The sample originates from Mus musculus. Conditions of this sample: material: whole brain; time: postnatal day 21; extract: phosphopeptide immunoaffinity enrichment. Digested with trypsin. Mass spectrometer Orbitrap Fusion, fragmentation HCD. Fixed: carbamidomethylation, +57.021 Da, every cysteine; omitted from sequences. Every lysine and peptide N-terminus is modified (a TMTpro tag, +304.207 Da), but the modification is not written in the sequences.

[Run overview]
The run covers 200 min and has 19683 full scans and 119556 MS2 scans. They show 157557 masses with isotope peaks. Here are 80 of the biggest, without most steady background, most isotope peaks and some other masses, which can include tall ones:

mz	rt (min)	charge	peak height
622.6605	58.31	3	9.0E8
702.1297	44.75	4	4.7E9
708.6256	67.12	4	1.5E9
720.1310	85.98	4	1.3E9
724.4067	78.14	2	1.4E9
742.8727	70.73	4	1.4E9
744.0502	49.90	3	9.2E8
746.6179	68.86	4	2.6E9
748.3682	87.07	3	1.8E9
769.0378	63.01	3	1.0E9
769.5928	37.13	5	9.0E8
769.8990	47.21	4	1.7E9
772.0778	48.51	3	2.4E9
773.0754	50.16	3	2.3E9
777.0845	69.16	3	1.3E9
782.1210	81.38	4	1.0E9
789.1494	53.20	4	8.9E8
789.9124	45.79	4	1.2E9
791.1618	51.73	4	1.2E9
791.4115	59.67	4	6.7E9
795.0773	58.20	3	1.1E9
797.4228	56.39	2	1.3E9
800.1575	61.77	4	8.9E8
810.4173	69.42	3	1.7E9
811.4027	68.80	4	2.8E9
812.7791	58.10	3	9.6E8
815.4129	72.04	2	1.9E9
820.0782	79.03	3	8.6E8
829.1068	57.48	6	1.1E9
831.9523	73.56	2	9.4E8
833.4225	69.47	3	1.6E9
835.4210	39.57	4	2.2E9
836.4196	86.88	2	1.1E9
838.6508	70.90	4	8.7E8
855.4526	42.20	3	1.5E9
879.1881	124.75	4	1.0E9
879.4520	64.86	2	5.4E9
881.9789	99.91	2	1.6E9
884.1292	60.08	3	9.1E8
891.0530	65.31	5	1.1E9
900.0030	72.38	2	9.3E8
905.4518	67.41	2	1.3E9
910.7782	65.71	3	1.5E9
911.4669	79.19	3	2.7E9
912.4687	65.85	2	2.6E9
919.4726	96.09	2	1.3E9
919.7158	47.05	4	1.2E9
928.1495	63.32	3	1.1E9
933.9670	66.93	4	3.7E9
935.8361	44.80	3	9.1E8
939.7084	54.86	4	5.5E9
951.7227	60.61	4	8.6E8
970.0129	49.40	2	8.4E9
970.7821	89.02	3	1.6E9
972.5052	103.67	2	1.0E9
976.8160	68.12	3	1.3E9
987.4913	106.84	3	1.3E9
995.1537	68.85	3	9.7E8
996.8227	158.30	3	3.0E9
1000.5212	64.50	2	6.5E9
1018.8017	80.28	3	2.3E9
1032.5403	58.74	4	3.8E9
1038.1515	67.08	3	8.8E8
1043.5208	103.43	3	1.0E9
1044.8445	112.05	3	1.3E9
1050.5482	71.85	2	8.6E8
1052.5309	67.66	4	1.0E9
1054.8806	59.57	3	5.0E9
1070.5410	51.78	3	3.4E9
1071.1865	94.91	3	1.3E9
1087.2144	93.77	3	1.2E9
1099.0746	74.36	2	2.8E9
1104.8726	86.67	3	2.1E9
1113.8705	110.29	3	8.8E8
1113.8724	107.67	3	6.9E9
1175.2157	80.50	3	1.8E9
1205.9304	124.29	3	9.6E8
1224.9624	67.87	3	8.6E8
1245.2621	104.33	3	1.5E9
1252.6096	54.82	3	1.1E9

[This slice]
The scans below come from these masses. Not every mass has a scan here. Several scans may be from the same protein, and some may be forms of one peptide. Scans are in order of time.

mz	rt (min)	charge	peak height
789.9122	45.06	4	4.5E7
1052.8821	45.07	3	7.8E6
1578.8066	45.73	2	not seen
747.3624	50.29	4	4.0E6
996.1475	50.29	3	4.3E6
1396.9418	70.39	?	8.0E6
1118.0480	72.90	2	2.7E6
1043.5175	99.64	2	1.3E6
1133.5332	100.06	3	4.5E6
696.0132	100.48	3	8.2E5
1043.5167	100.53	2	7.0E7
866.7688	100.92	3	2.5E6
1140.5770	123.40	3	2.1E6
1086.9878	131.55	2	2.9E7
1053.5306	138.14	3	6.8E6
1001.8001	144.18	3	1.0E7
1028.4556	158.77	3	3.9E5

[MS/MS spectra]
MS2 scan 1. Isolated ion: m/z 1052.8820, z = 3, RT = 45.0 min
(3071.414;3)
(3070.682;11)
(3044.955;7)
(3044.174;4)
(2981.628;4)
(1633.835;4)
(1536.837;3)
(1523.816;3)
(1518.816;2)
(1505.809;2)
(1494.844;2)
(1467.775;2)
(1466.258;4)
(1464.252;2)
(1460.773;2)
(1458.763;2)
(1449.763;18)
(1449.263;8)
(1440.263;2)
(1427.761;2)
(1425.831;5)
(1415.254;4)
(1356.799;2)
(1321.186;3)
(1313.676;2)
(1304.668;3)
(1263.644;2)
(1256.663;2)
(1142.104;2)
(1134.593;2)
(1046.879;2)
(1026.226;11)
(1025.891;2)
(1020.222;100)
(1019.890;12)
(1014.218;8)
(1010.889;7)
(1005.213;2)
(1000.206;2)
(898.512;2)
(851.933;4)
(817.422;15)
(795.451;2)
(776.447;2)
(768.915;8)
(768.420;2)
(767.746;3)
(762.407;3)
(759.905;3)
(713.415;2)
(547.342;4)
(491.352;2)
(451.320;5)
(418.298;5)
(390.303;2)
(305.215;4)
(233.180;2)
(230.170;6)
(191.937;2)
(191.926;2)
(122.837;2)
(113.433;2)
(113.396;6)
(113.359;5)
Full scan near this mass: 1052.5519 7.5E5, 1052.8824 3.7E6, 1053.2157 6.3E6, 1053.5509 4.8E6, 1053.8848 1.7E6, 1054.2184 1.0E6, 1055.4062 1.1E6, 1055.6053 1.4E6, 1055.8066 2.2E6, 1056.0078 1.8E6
Peptide call: IETQTQEEVRDS(+79.97)KENTEK - secure, 99%
Ion assignments:
y1 +K: 451.320
y4 +NTE: 795.451
y6 +KE: 1356.799
y7 +S(+79.97): 1523.816
y7 2+: 762.407
b1 +I: 418.298
b2 +E: 547.342
b4 +TQ: 776.447
b7 +TQE: 1134.593
b8 +E: 1263.644
b10 +VR: 1518.816
b10 2+: 759.905
b11 +D: 1633.835
b11 2+: 817.422
y7-H3PO4: 1425.831
y7-H2O: 1505.809
y7-H3PO4 2+: 713.415
y10-H3PO4 2+: 898.512
y14-H3PO4 2+: 1142.104
y16-H3PO4 2+: 1256.663
y17-H3PO4 2+: 1321.186
b12-H3PO4 2+: 851.933
b17-H3PO4 2+: 1304.668
a1: 390.303
precursor-H3PO4 3+: 1020.222
precursor-H2O 3+: 1046.879
tag ion: 305.215

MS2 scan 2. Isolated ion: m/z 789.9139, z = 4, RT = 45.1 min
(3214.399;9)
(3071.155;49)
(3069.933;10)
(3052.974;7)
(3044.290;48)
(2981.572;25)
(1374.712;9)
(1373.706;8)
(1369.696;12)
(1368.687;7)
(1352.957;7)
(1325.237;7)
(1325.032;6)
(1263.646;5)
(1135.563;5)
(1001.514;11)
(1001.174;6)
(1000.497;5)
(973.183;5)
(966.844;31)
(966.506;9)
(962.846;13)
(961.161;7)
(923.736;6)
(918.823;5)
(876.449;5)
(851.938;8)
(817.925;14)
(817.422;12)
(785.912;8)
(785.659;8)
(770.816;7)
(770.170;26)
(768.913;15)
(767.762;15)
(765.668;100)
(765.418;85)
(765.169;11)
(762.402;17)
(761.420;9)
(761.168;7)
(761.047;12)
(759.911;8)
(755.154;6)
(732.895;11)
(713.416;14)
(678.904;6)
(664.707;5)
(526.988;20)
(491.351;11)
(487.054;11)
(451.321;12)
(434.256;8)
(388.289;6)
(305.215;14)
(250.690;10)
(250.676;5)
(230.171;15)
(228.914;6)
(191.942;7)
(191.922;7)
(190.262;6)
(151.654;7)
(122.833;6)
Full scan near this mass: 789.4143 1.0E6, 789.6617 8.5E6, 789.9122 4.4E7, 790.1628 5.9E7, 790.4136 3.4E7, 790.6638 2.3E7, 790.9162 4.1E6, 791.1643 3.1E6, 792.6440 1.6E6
The same neutral mass as scan 1, in a different charge state and at about the same time. The peaks in common include scan 1's b8, b10 2+, b11 2+, y1 and y7 2+.
Peptide call: IETQTQEEVRDS(+79.97)KENTEK - probable, 85%
Ion assignments:
y1 +K: 451.321
y6 2+: 678.904
y7 2+ +S(+79.97): 762.402
b8: 1263.646
b10 2+ +VR: 759.911
b11 2+ +D: 817.422
y7-H3PO4 2+: 713.416
b12-H3PO4 2+: 851.938
precursor-H3PO4 4+: 765.418
precursor-NH3 4+: 785.659
tag ion: 305.215
precursor-H3PO4 4+ M+1: 765.668
precursor-NH3 4+ M+1: 785.912
b11 2+ M+1: 817.925

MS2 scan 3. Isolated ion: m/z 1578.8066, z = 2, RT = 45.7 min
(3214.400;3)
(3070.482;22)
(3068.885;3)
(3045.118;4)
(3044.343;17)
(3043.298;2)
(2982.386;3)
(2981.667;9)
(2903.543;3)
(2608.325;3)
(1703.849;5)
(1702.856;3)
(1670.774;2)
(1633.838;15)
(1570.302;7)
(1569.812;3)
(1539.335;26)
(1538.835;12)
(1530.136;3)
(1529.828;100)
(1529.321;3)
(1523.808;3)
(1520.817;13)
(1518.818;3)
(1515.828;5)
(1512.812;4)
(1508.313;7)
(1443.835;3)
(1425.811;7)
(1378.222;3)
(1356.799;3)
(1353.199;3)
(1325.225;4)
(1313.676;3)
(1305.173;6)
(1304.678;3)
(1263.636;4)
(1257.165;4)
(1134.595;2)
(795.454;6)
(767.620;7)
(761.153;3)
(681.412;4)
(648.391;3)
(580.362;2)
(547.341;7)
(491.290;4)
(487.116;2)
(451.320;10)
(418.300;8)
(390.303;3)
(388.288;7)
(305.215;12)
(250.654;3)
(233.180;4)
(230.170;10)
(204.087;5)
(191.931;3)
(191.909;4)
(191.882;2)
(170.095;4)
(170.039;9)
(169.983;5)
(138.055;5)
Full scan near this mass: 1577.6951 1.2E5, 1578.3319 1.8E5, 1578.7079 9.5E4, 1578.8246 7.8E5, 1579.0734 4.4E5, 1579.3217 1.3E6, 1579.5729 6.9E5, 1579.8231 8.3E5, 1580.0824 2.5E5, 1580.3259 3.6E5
Same neutral mass as scan 1, at another charge. The peaks in common include that scan's b7, b8, b10, b11, y1, y4, y6 and y7.
Peptide call: IETQTQEEVRDS(+79.97)KENTEK - secure, 99%
Ion assignments:
y1 +K: 451.320
y2 +E: 580.362
y3 +T: 681.412
y4 +N: 795.454
y6 +KE: 1356.799
y7 +S(+79.97): 1523.808
b1 +I: 418.300
b2 +E: 547.341
b3 +T: 648.391
b7: 1134.595
b8 +E: 1263.636
b10 +VR: 1518.818
b11 +D: 1633.838
y7-H3PO4: 1425.811
b12-H3PO4: 1702.856
b17-H3PO4: 2608.325
b17-H3PO4 2+: 1304.678
a1: 390.303
precursor-H3PO4 2+: 1529.828
precursor-H2O 2+: 1569.812
precursor-NH3 2+: 1570.302
tag ion: 305.215
b17-H3PO4 2+ M+1: 1305.173
b12-H3PO4 M+1: 1703.849

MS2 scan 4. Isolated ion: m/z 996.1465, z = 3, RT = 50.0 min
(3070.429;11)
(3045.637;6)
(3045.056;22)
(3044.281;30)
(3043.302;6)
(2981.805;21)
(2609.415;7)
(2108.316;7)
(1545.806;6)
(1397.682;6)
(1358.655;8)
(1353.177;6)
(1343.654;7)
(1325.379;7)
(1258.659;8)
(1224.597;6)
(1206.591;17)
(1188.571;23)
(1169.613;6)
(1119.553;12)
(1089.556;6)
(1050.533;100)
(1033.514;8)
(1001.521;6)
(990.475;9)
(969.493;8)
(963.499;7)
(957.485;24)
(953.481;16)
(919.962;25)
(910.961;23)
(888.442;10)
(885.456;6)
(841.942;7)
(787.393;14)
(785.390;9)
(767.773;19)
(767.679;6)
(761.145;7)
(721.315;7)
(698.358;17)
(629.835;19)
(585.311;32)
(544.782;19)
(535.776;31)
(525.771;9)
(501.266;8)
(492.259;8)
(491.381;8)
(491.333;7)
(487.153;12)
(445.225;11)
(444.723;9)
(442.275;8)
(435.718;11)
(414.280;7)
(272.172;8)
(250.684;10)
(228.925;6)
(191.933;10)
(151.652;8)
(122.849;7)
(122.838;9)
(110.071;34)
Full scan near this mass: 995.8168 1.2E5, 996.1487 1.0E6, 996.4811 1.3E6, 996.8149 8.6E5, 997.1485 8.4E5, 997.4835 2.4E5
Peptide call: HTEDTISVASSLHSS(+79.97)PPASPQNSPR - secure, 99%
Ion assignments:
y2 +PR: 272.172
y6: 698.358
y7 +S: 785.390
y9 +PA: 953.481
y10 +P: 1050.533
y10 2+: 525.771
y13 2+ +HSS(+79.97): 721.315
b1 +H: 442.275
b4 +TED: 787.393
b5 +T: 888.442
b5 2+: 444.723
b6 +I: 1001.521
b6 2+: 501.266
b7 2+ +S: 544.782
b9 +VA: 1258.659
b9 2+: 629.835
b12 +SSL: 1545.806
b13 2+ +H: 841.942
b14 2+ +S: 885.456
y10-NH3: 1033.514
y11-H3PO4: 1119.553
y12-H3PO4: 1206.591
y13-H3PO4: 1343.654
b5-H2O 2+: 435.718
b6-H2O 2+: 492.259
b7-H2O 2+: 535.776
b8-H2O: 1169.613
b8-H2O 2+: 585.311
b15-H3PO4 2+: 919.962
a1: 414.280
precursor-NH3 3+: 990.475
imm. H: 110.071

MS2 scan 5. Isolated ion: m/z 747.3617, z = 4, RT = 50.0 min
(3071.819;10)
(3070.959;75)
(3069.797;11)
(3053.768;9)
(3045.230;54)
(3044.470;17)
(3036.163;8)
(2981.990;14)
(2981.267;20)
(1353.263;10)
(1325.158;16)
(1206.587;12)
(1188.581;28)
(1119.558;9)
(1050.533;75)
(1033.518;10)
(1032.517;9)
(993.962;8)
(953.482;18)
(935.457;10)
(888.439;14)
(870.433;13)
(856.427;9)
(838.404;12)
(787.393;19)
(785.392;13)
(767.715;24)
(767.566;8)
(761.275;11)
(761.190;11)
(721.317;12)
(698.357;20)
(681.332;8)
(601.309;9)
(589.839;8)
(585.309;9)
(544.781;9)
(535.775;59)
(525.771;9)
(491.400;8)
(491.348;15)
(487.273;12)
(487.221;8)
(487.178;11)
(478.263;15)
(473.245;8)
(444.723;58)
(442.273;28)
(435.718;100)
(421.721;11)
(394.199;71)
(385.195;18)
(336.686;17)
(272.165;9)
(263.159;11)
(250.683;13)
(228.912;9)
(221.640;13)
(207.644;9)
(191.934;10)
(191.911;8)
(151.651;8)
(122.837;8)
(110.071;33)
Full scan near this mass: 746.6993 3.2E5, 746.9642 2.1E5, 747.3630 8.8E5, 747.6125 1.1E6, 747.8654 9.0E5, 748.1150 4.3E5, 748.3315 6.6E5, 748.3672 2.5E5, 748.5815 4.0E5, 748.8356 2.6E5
The same neutral mass as scan 4, at another charge and at about the same time. Shared peaks include scan 4's b5 2+, b7 2+, y6, y7, y9, y10, y10 2+ and y13 2+.
Peptide call: HTEDTISVASSLHSS(+79.97)PPASPQNSPR - probable, 95%
Ion assignments:
y4: 473.245
y5 +Q: 601.309
y6 +P: 698.357
y7 +S: 785.392
y8 +A: 856.427
y9 +P: 953.482
y10 +P: 1050.533
y10 2+: 525.771
y13 2+ +HSS(+79.97): 721.317
b1 +H: 442.273
b1 2+: 221.640
b2 2+ +T: 272.165
b3 2+ +E: 336.686
b4 +D: 787.393
b4 2+: 394.199
b5 +T: 888.439
b5 2+: 444.723
b7 2+ +IS: 544.781
y6-NH3: 681.332
y10-H2O: 1032.517
y10-NH3: 1033.518
y11-H3PO4: 1119.558
y12-H3PO4: 1206.587
b2-H2O 2+: 263.159
b4-H2O 2+: 385.195
b5-H2O: 870.433
b5-H2O 2+: 435.718
b7-H2O 2+: 535.775
b8-H2O 2+: 585.309
imm. H: 110.071

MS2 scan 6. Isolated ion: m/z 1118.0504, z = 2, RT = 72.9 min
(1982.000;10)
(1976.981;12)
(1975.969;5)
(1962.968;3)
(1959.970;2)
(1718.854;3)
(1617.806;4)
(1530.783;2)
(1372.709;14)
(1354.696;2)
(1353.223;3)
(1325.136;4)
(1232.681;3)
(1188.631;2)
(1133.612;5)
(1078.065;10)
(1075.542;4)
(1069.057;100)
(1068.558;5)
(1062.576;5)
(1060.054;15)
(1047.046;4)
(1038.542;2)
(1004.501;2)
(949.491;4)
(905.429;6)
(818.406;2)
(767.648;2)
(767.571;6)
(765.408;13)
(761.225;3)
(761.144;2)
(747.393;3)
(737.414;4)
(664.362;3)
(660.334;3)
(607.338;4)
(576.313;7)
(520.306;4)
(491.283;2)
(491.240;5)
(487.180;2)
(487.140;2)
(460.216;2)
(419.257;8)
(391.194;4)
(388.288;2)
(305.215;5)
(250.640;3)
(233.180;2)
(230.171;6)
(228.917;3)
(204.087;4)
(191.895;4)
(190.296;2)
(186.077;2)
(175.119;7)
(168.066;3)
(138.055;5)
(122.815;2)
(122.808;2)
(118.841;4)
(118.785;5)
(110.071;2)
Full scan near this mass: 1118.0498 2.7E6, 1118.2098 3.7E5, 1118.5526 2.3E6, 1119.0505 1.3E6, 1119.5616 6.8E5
Peptide call: NTSGTPSIAVSGTSLS(+79.97)SER - favoured, 80% / NTSGTPSIAVSGTS(+79.97)LSSER - outside chance, 15%
The fragments leave the site open.
Ion assignments, taking the likeliest candidate:
y1 +R: 175.119
y3 +SE: 391.194
b1 +N: 419.257
b2 +T: 520.306
b3 +S: 607.338
b4 +G: 664.362
b5 +T: 765.408
b7 +PS: 949.491
b8 +I: 1062.576
b9 +A: 1133.612
b10 +V: 1232.681
y4-H3PO4: 460.216
y6-H3PO4: 660.334
y8-H3PO4: 818.406
y9-H3PO4: 905.429
y10-H3PO4: 1004.501
y11-H3PO4: 1075.542
y12-H3PO4: 1188.631
y14-H3PO4: 1372.709
y16-H3PO4: 1530.783
y17-H3PO4: 1617.806
y18-H3PO4: 1718.854
b5-H2O: 747.393
a5: 737.414
precursor-H3PO4 2+: 1069.057
tag ion: 305.215

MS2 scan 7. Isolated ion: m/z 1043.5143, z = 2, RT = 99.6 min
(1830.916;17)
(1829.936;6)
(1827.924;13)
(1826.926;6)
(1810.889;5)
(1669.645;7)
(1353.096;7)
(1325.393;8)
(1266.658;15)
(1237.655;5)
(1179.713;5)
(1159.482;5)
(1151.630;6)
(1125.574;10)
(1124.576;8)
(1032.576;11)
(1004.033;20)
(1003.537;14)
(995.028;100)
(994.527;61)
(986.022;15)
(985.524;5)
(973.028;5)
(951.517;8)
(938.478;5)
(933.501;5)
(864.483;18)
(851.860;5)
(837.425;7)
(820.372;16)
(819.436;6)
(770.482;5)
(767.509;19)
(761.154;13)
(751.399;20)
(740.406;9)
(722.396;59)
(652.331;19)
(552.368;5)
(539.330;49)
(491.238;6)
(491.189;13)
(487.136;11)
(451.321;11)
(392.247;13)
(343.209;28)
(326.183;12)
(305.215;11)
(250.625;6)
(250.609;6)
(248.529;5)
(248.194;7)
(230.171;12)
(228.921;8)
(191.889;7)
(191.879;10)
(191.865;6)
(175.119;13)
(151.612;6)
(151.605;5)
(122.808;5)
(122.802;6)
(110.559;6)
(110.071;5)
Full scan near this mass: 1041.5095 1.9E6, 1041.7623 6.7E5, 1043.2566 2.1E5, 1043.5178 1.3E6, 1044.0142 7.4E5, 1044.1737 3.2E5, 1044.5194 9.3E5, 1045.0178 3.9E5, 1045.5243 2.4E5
Peptide call: SMEVLSVTDGGS(+79.97)PVPAR - secure, 99%
Ion assignments:
y1 +R: 175.119
y3 +PA: 343.209
y5 +PV: 539.330
y8 +GGS(+79.97): 820.372
b1 +S: 392.247
b3 +ME: 652.331
b4 +V: 751.399
b5 +L: 864.483
b6 +S: 951.517
b8 +VT: 1151.630
b9 +D: 1266.658
y3-NH3: 326.183
y8-H3PO4: 722.396
y9-H3PO4: 837.425
y10-H3PO4: 938.478
y12-H3PO4: 1124.576
y13-H3PO4: 1237.655
b6-H2O: 933.501
b7-H2O: 1032.576
precursor-H3PO4 2+: 994.527
tag ion: 305.215
precursor-H3PO4 2+ M+1: 995.028
y12-H3PO4 M+1: 1125.574

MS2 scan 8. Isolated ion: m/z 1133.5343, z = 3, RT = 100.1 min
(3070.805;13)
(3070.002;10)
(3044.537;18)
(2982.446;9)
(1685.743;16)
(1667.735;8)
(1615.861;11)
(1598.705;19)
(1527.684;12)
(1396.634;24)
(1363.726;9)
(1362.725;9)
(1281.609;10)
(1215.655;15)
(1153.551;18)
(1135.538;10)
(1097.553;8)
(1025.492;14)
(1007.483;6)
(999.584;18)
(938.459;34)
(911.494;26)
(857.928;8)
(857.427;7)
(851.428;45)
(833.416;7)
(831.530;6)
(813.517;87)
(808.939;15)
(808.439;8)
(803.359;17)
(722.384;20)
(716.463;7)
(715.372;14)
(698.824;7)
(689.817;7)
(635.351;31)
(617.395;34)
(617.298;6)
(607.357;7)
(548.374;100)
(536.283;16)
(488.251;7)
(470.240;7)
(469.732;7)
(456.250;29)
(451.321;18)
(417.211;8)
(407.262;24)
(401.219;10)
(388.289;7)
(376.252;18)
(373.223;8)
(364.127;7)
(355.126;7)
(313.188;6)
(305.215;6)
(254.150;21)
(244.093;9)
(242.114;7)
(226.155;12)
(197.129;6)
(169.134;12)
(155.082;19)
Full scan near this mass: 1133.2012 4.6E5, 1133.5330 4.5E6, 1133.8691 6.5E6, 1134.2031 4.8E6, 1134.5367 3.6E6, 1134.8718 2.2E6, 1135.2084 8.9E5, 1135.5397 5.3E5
Peptide call: unknown

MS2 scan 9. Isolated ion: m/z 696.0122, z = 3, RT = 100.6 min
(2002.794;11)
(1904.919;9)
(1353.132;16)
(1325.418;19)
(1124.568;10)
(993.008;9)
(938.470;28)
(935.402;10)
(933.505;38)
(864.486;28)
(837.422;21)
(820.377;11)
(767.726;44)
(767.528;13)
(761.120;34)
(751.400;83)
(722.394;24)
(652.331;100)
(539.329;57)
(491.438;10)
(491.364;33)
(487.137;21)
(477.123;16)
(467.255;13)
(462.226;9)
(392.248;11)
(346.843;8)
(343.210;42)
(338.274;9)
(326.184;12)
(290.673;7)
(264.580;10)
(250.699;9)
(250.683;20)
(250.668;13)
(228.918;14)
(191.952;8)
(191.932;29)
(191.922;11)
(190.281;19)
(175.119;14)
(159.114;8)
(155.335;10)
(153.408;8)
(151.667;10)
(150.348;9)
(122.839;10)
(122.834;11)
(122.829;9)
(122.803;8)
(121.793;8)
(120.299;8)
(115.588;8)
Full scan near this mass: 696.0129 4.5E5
Same neutral mass as scan 7, at another charge. The peaks in common include that scan's b1, b3, b4, b5, y1, y3, y5 and y8.
Peptide call: SMEVLSVTDGGS(+79.97)PVPAR - secure, 99%
Ion assignments:
y1 +R: 175.119
y3 +PA: 343.210
y5 +PV: 539.329
y8 +GGS(+79.97): 820.377
y9 +D: 935.402
b1 +S: 392.248
b3 +ME: 652.331
b4 +V: 751.400
b5 +L: 864.486
y3-NH3: 326.184
y8-H3PO4: 722.394
y9-H3PO4: 837.422
y10-H3PO4: 938.470
y12-H3PO4: 1124.568
b6-H2O: 933.505

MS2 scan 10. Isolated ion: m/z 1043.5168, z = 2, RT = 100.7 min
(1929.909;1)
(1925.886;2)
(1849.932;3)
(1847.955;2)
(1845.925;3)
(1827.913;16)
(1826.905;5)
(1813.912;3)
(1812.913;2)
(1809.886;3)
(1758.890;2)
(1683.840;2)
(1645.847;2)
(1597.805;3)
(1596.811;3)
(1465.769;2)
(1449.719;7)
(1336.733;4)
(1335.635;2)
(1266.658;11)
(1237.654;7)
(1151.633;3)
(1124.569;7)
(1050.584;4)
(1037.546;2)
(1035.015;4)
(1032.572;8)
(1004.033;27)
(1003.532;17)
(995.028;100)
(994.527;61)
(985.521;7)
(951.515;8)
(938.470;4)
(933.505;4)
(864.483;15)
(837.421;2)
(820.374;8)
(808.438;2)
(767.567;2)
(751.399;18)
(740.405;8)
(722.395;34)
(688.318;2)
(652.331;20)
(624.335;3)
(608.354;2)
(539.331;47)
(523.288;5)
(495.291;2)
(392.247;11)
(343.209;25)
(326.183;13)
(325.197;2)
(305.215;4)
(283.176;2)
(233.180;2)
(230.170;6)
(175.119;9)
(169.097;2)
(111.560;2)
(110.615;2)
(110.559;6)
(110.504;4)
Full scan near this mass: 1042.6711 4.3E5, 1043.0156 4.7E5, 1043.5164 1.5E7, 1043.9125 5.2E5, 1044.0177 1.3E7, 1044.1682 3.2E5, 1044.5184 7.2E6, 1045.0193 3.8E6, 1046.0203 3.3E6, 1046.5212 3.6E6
The same neutral mass as scan 9, at another charge and at about the same time. Shared peaks include that scan's b1, b3, b4, b5, y1, y3, y5 and y8.
Peptide call: SMEVLSVTDGGS(+79.97)PVPAR - secure, 99%
Ion assignments:
y1 +R: 175.119
y3 +PA: 343.209
y5 +PV: 539.331
y8 +GGS(+79.97): 820.374
y13: 1335.635
b1 +S: 392.247
b2 +M: 523.288
b3 +E: 652.331
b4 +V: 751.399
b5 +L: 864.483
b6 +S: 951.515
b7 +V: 1050.584
b8 +T: 1151.633
b9 +D: 1266.658
y3-H2O: 325.197
y3-NH3: 326.183
y6-H3PO4: 608.354
y6-H2O: 688.318
y8-H3PO4: 722.395
y9-H3PO4: 837.421
y10-H3PO4: 938.470
y11-H3PO4: 1037.546
y12-H3PO4: 1124.569
y13-H3PO4: 1237.654
y14-H3PO4: 1336.733
y15-H3PO4: 1465.769
y16-H3PO4: 1596.811
b6-H2O: 933.505
b7-H2O: 1032.572
b12-H3PO4: 1449.719
b14-H3PO4: 1645.847
a2: 495.291
a3: 624.335
precursor-H3PO4 2+: 994.527
internal PA: 169.097
tag ion: 305.215
precursor-H3PO4 2+ M+1: 995.028
y16-H3PO4 M+1: 1597.805

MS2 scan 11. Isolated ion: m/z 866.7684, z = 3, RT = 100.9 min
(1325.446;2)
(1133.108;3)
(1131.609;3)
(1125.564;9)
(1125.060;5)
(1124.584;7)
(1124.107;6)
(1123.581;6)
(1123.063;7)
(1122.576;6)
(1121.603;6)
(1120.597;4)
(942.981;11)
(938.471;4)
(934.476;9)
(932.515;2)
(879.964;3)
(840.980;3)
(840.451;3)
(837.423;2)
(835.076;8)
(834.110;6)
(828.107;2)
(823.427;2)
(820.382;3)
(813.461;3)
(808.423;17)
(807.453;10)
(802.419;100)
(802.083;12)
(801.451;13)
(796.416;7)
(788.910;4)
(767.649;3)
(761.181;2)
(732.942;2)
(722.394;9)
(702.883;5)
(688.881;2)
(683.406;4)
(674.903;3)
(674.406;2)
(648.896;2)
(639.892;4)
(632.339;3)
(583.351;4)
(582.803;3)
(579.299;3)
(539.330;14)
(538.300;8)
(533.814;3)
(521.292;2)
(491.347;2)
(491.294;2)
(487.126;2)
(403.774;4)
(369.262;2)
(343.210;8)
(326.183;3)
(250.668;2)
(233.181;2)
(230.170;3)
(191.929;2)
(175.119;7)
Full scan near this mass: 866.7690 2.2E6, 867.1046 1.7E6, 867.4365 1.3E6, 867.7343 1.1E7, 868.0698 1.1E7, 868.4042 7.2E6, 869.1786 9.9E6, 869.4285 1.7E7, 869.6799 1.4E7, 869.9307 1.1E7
Compared with scan 10, this peptide measures about 512.26 Da heavier. The peaks in common include that scan's y1, y3 and y5.
Peptide call: KS(+79.97)MEVLSVTDGGS(+79.97)PVPAR - secure, 99%
Ion assignments:
y1 +R: 175.119
y3 +PA: 343.210
y5 +PV: 539.330
b1 2+ +K: 369.262
b4 2+ +S(+79.97)ME: 582.803
b5 2+ +V: 632.339
b6 2+ +L: 688.881
y3-NH3: 326.183
y8-H3PO4: 722.394
y9-H3PO4: 837.423
y10-H3PO4: 938.471
b2-H3PO4 2+: 403.774
b4-H3PO4 2+: 533.814
b5-H3PO4 2+: 583.351
b6-H3PO4 2+: 639.892
b7-H3PO4 2+: 683.406
b8-H3PO4 2+: 732.942
b10-H3PO4 2+: 840.980
precursor-H3PO4 3+: 834.110

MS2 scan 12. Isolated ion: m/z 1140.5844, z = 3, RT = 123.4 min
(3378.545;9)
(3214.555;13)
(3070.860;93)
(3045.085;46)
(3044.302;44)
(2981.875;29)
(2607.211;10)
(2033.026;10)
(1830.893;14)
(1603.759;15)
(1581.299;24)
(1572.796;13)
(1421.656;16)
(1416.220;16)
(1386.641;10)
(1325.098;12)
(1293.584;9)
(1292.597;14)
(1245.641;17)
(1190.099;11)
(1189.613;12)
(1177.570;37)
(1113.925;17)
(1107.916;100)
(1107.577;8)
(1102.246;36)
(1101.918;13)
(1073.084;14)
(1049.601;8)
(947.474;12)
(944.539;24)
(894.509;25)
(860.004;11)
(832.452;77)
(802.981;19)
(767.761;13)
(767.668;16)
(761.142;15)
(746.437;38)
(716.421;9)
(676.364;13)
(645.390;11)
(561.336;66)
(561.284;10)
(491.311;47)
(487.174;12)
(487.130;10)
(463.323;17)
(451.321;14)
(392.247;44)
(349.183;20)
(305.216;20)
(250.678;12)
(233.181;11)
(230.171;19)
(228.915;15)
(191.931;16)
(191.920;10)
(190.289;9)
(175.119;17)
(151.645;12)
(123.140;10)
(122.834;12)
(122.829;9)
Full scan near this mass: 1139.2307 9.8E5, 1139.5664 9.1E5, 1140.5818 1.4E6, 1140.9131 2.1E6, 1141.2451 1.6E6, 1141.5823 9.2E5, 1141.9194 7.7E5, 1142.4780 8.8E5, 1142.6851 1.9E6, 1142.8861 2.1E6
Peptide call: SVPGALDKDLNS(+79.97)LEDTEDGVDLVSSR - secure, 99%
Ion assignments:
y1 +R: 175.119
y3 +SS: 349.183
y5 +LV: 561.336
y6 +D: 676.364
y8 +GV: 832.452
y9 +D: 947.474
y11 +TE: 1177.570
y12 +D: 1292.597
b1 +S: 392.247
b2 +V: 491.311
b4 +PG: 645.390
b5 +A: 716.421
b7 +LD: 944.539
b9 2+ +KD: 746.437
b10 2+ +L: 802.981
b11 2+ +N: 860.004
y15-H3PO4: 1603.759
y19-H3PO4 2+: 1189.613
y24-H3PO4 2+: 1416.220
b12-H3PO4 2+: 894.509
b15-H3PO4 2+: 1073.084
b18-H3PO4 2+: 1245.641
a2: 463.323
precursor-H3PO4 3+: 1107.916
tag ion: 305.216

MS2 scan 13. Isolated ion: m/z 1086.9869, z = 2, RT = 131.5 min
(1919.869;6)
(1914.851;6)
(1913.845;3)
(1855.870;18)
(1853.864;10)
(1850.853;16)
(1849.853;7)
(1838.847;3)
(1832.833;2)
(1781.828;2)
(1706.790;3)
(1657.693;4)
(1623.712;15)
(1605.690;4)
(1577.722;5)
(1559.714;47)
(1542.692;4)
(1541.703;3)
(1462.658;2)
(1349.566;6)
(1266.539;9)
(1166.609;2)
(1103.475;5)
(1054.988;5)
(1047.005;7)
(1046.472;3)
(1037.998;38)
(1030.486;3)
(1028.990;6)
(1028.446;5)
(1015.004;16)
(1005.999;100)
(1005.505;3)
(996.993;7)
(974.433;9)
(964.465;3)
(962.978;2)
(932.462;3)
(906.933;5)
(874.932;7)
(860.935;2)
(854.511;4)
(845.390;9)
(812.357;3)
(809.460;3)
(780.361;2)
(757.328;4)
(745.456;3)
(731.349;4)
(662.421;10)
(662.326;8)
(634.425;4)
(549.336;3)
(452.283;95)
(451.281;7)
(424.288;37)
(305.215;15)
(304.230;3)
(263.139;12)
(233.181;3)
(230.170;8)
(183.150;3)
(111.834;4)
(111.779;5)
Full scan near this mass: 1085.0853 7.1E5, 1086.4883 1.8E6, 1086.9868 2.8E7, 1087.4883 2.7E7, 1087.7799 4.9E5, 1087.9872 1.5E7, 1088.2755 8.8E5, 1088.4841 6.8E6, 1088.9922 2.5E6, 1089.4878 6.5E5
Peptide call: FPLM(+15.99)YEENS(+79.97)RENPF - secure, 98%
Ion assignments:
y2 +PF: 263.139
y5 +REN: 662.326
b1 +F: 452.283
b2 +P: 549.336
b3 +L: 662.421
b4 +M(+15.99): 809.460
y6-H3PO4: 731.349
y7-H3PO4: 845.390
y8-H3PO4: 974.433
y9-H3PO4: 1103.475
y10-H3PO4: 1266.539
y13-H3PO4: 1623.712
y13-CH4SO: 1657.693
y13-H3PO4 2+: 812.357
b4-CH4SO: 745.456
b7-CH4SO: 1166.609
b12-H3PO4 2+: 906.933
a1: 424.288
a3: 634.425
precursor-H3PO4 2+: 1037.998
precursor-CH4SO 2+: 1054.988
tag ion: 305.215

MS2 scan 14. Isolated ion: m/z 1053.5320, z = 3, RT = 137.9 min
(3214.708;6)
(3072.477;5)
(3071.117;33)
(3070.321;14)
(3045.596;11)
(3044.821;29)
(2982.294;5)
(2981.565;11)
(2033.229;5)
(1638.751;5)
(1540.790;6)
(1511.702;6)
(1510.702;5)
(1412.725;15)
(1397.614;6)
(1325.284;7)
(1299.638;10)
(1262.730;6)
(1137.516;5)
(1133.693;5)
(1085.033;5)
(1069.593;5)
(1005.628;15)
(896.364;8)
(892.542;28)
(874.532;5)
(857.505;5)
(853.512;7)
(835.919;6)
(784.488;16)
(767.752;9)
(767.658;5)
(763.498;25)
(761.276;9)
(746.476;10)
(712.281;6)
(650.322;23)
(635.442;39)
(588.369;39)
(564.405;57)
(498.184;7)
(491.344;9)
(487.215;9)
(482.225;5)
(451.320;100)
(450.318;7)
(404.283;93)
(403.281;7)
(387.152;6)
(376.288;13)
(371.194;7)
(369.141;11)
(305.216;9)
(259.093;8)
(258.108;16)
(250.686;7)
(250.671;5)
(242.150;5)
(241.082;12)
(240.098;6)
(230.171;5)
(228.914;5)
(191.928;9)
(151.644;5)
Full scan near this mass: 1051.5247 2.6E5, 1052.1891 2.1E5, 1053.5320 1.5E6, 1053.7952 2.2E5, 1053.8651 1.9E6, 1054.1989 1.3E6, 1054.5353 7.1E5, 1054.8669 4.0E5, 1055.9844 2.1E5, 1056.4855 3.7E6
Peptide call: VPSPVS(+79.97)SEDDLQEEEQLEQAIK - favoured, 65% / VPSPVSS(+79.97)EDDLQEEEQLEQAIK - outside chance, 35%
The fragments leave the site open.
Ion assignments, taking the likeliest candidate:
y1 +K: 451.320
y2 +I: 564.405
y3 +A: 635.442
y4 +Q: 763.498
y5 +E: 892.542
y6 +L: 1005.628
y7 +Q: 1133.693
y8 +E: 1262.730
b1 +V: 404.283
b3 +PS: 588.369
b5 +PV: 784.488
b10: 1397.614
b11 +L: 1510.702
b12 +Q: 1638.751
y4-NH3: 746.476
y5-H2O: 874.532
b6-H3PO4: 853.512
b8-H3PO4: 1069.593
b10-H3PO4: 1299.638
b11-H3PO4: 1412.725
b12-H3PO4: 1540.790
a1: 376.288
internal QE-H2O: 240.098
internal EE-H2O: 241.082
internal LQ: 242.150
internal QE: 258.108
internal EE: 259.093
internal QEE-H2O: 369.141
internal LQE: 371.194
internal QEE: 387.152
tag ion: 305.216
b11 M+1: 1511.702

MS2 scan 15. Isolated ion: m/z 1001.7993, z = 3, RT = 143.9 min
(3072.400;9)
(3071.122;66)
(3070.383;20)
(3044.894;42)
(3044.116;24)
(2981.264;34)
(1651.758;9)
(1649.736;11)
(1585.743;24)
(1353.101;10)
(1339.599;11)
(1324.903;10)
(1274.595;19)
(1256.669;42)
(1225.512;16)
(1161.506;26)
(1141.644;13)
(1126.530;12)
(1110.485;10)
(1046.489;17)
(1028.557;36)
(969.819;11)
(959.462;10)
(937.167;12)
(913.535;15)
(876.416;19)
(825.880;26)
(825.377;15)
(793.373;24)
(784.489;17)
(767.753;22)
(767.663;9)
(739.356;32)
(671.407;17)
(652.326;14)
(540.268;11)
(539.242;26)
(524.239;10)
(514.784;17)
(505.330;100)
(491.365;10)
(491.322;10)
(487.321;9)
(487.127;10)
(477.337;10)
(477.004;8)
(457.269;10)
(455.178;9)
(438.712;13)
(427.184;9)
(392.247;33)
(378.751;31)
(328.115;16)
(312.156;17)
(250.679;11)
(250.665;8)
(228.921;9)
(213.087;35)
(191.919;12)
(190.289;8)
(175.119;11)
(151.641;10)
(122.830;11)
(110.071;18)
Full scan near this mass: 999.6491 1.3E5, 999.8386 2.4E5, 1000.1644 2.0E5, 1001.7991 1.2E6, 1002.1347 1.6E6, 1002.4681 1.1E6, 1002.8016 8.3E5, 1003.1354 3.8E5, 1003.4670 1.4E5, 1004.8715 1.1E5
Peptide call: SLPS(+79.97)LEDIDPDVLDSM(+15.99)HSLGCFR - secure, 99%
Ion assignments:
y1 +R: 175.119
y4 +GCF: 539.242
y5 +L: 652.326
y6 +S: 739.356
y7 +H: 876.416
y7 2+: 438.712
y9 +SM(+15.99): 1110.485
y10 +D: 1225.512
y14: 1649.736
y14 2+: 825.377
b1 +S: 392.247
b2 +L: 505.330
b7: 1126.530
y9-CH4SO: 1046.489
y10-CH4SO: 1161.506
y11-CH4SO: 1274.595
y14-CH4SO: 1585.743
y14-CH4SO 2+: 793.373
b2-H2O: 487.321
b4-H3PO4: 671.407
b5-H3PO4: 784.489
b6-H3PO4: 913.535
b7-H3PO4: 1028.557
b8-H3PO4: 1141.644
b9-H3PO4: 1256.669
a2: 477.337
internal DP: 213.087
internal PDV: 312.156
internal DPD: 328.115
internal DPDV: 427.184
internal PDVLD: 540.268
imm. H: 110.071
y14 2+ M+1: 825.880

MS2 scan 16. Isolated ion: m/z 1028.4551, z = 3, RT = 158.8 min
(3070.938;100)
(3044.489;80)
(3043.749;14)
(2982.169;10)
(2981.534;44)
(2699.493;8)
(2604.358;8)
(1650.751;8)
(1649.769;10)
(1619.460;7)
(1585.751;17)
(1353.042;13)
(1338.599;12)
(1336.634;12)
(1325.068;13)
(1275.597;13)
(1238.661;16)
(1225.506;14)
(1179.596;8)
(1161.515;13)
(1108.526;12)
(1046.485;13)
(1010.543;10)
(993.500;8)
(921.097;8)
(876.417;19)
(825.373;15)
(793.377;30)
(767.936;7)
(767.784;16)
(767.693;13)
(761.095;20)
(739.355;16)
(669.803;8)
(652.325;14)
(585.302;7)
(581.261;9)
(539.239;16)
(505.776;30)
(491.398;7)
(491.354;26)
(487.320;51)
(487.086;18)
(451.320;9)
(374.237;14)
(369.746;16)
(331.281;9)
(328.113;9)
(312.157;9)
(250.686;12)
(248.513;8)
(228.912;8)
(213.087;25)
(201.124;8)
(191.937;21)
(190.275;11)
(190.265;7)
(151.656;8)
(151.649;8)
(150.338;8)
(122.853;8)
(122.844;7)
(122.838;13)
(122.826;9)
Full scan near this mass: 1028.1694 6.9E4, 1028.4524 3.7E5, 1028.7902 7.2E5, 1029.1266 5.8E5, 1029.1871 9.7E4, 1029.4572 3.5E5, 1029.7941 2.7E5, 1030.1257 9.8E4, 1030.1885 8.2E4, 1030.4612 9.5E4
Relative to scan 15, this peptide measures about 79.97 Da heavier. The peaks in common include that scan's y4, y5, y6, y7, y10, y14 and y14 2+. Shifted by that mass: that scan's b2 to 585.302.
Peptide call: S(+79.97)LPS(+79.97)LEDIDPDVLDSM(+15.99)HSLGCFR - probable, 90%
Ion assignments:
y4: 539.239
y5 +L: 652.325
y6 +S: 739.355
y7 +H: 876.417
y10 +DSM(+15.99): 1225.506
y11 +L: 1338.599
y11 2+: 669.803
y14 +PDV: 1649.769
y14 2+: 825.373
b2 +S(+79.97)L: 585.302
y9-CH4SO: 1046.485
y10-CH4SO: 1161.515
y14-CH4SO: 1585.751
y14-CH4SO 2+: 793.377
b2-H3PO4: 487.320
b6-H3PO4: 993.500
b7-H3PO4: 1108.526
b9-H3PO4: 1336.634
internal PDV: 312.157
internal DPD: 328.113

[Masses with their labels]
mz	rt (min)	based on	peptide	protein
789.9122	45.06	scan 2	IETQTQEEVRDS(+79.97)KENTEK	Scg2
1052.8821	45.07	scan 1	IETQTQEEVRDS(+79.97)KENTEK	Scg2
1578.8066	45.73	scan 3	IETQTQEEVRDS(+79.97)KENTEK	Scg2
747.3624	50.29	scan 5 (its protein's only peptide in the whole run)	HTEDTISVASSLHSS(+79.97)PPASPQNSPR	Rapgef6 (rests on one peptide)
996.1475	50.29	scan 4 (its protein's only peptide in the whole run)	HTEDTISVASSLHSS(+79.97)PPASPQNSPR	Rapgef6 (rests on one peptide)
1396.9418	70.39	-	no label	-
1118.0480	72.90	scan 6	NTSGTPSIAVSGTSLS(+79.97)SER (site uncertain)	Sytl5
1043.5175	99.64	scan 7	SMEVLSVTDGGS(+79.97)PVPAR	Brsk2
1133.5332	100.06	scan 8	no label	-
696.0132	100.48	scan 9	SMEVLSVTDGGS(+79.97)PVPAR	Brsk2
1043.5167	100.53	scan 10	SMEVLSVTDGGS(+79.97)PVPAR	Brsk2
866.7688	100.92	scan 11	KS(+79.97)MEVLSVTDGGS(+79.97)PVPAR	Brsk2
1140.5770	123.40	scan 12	SVPGALDKDLNS(+79.97)LEDTEDGVDLVSSR	Sytl5
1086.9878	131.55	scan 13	FPLM(+15.99)YEENS(+79.97)RENPF	Scg2
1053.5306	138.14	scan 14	VPSPVS(+79.97)SEDDLQEEEQLEQAIK (site uncertain)	Scg2
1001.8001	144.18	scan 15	SLPS(+79.97)LEDIDPDVLDSM(+15.99)HSLGCFR	Brsk2
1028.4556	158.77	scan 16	S(+79.97)LPS(+79.97)LEDIDPDVLDSM(+15.99)HSLGCFR	Brsk2

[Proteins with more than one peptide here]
- Scans 1, 2, 3, 13 and 14: 3 peptides of Secretogranin-2 (Scg2, Q03517). These scans cover residues 168-181, 259-276 and 527-548 of its 617 residues.
- Scans 6 and 12: 2 peptides of Synaptotagmin-like protein 5 (Sytl5, Q80T23). These scans cover residues 304-322 and 347-372 of its 753 residues.
- Scans 7, 9, 10, 11, 15 and 16: 3 peptides of Serine/threonine-protein kinase BRSK2 (Brsk2, Q69Z98). These scans cover residues 292-314 and 382-399 of its 735 residues.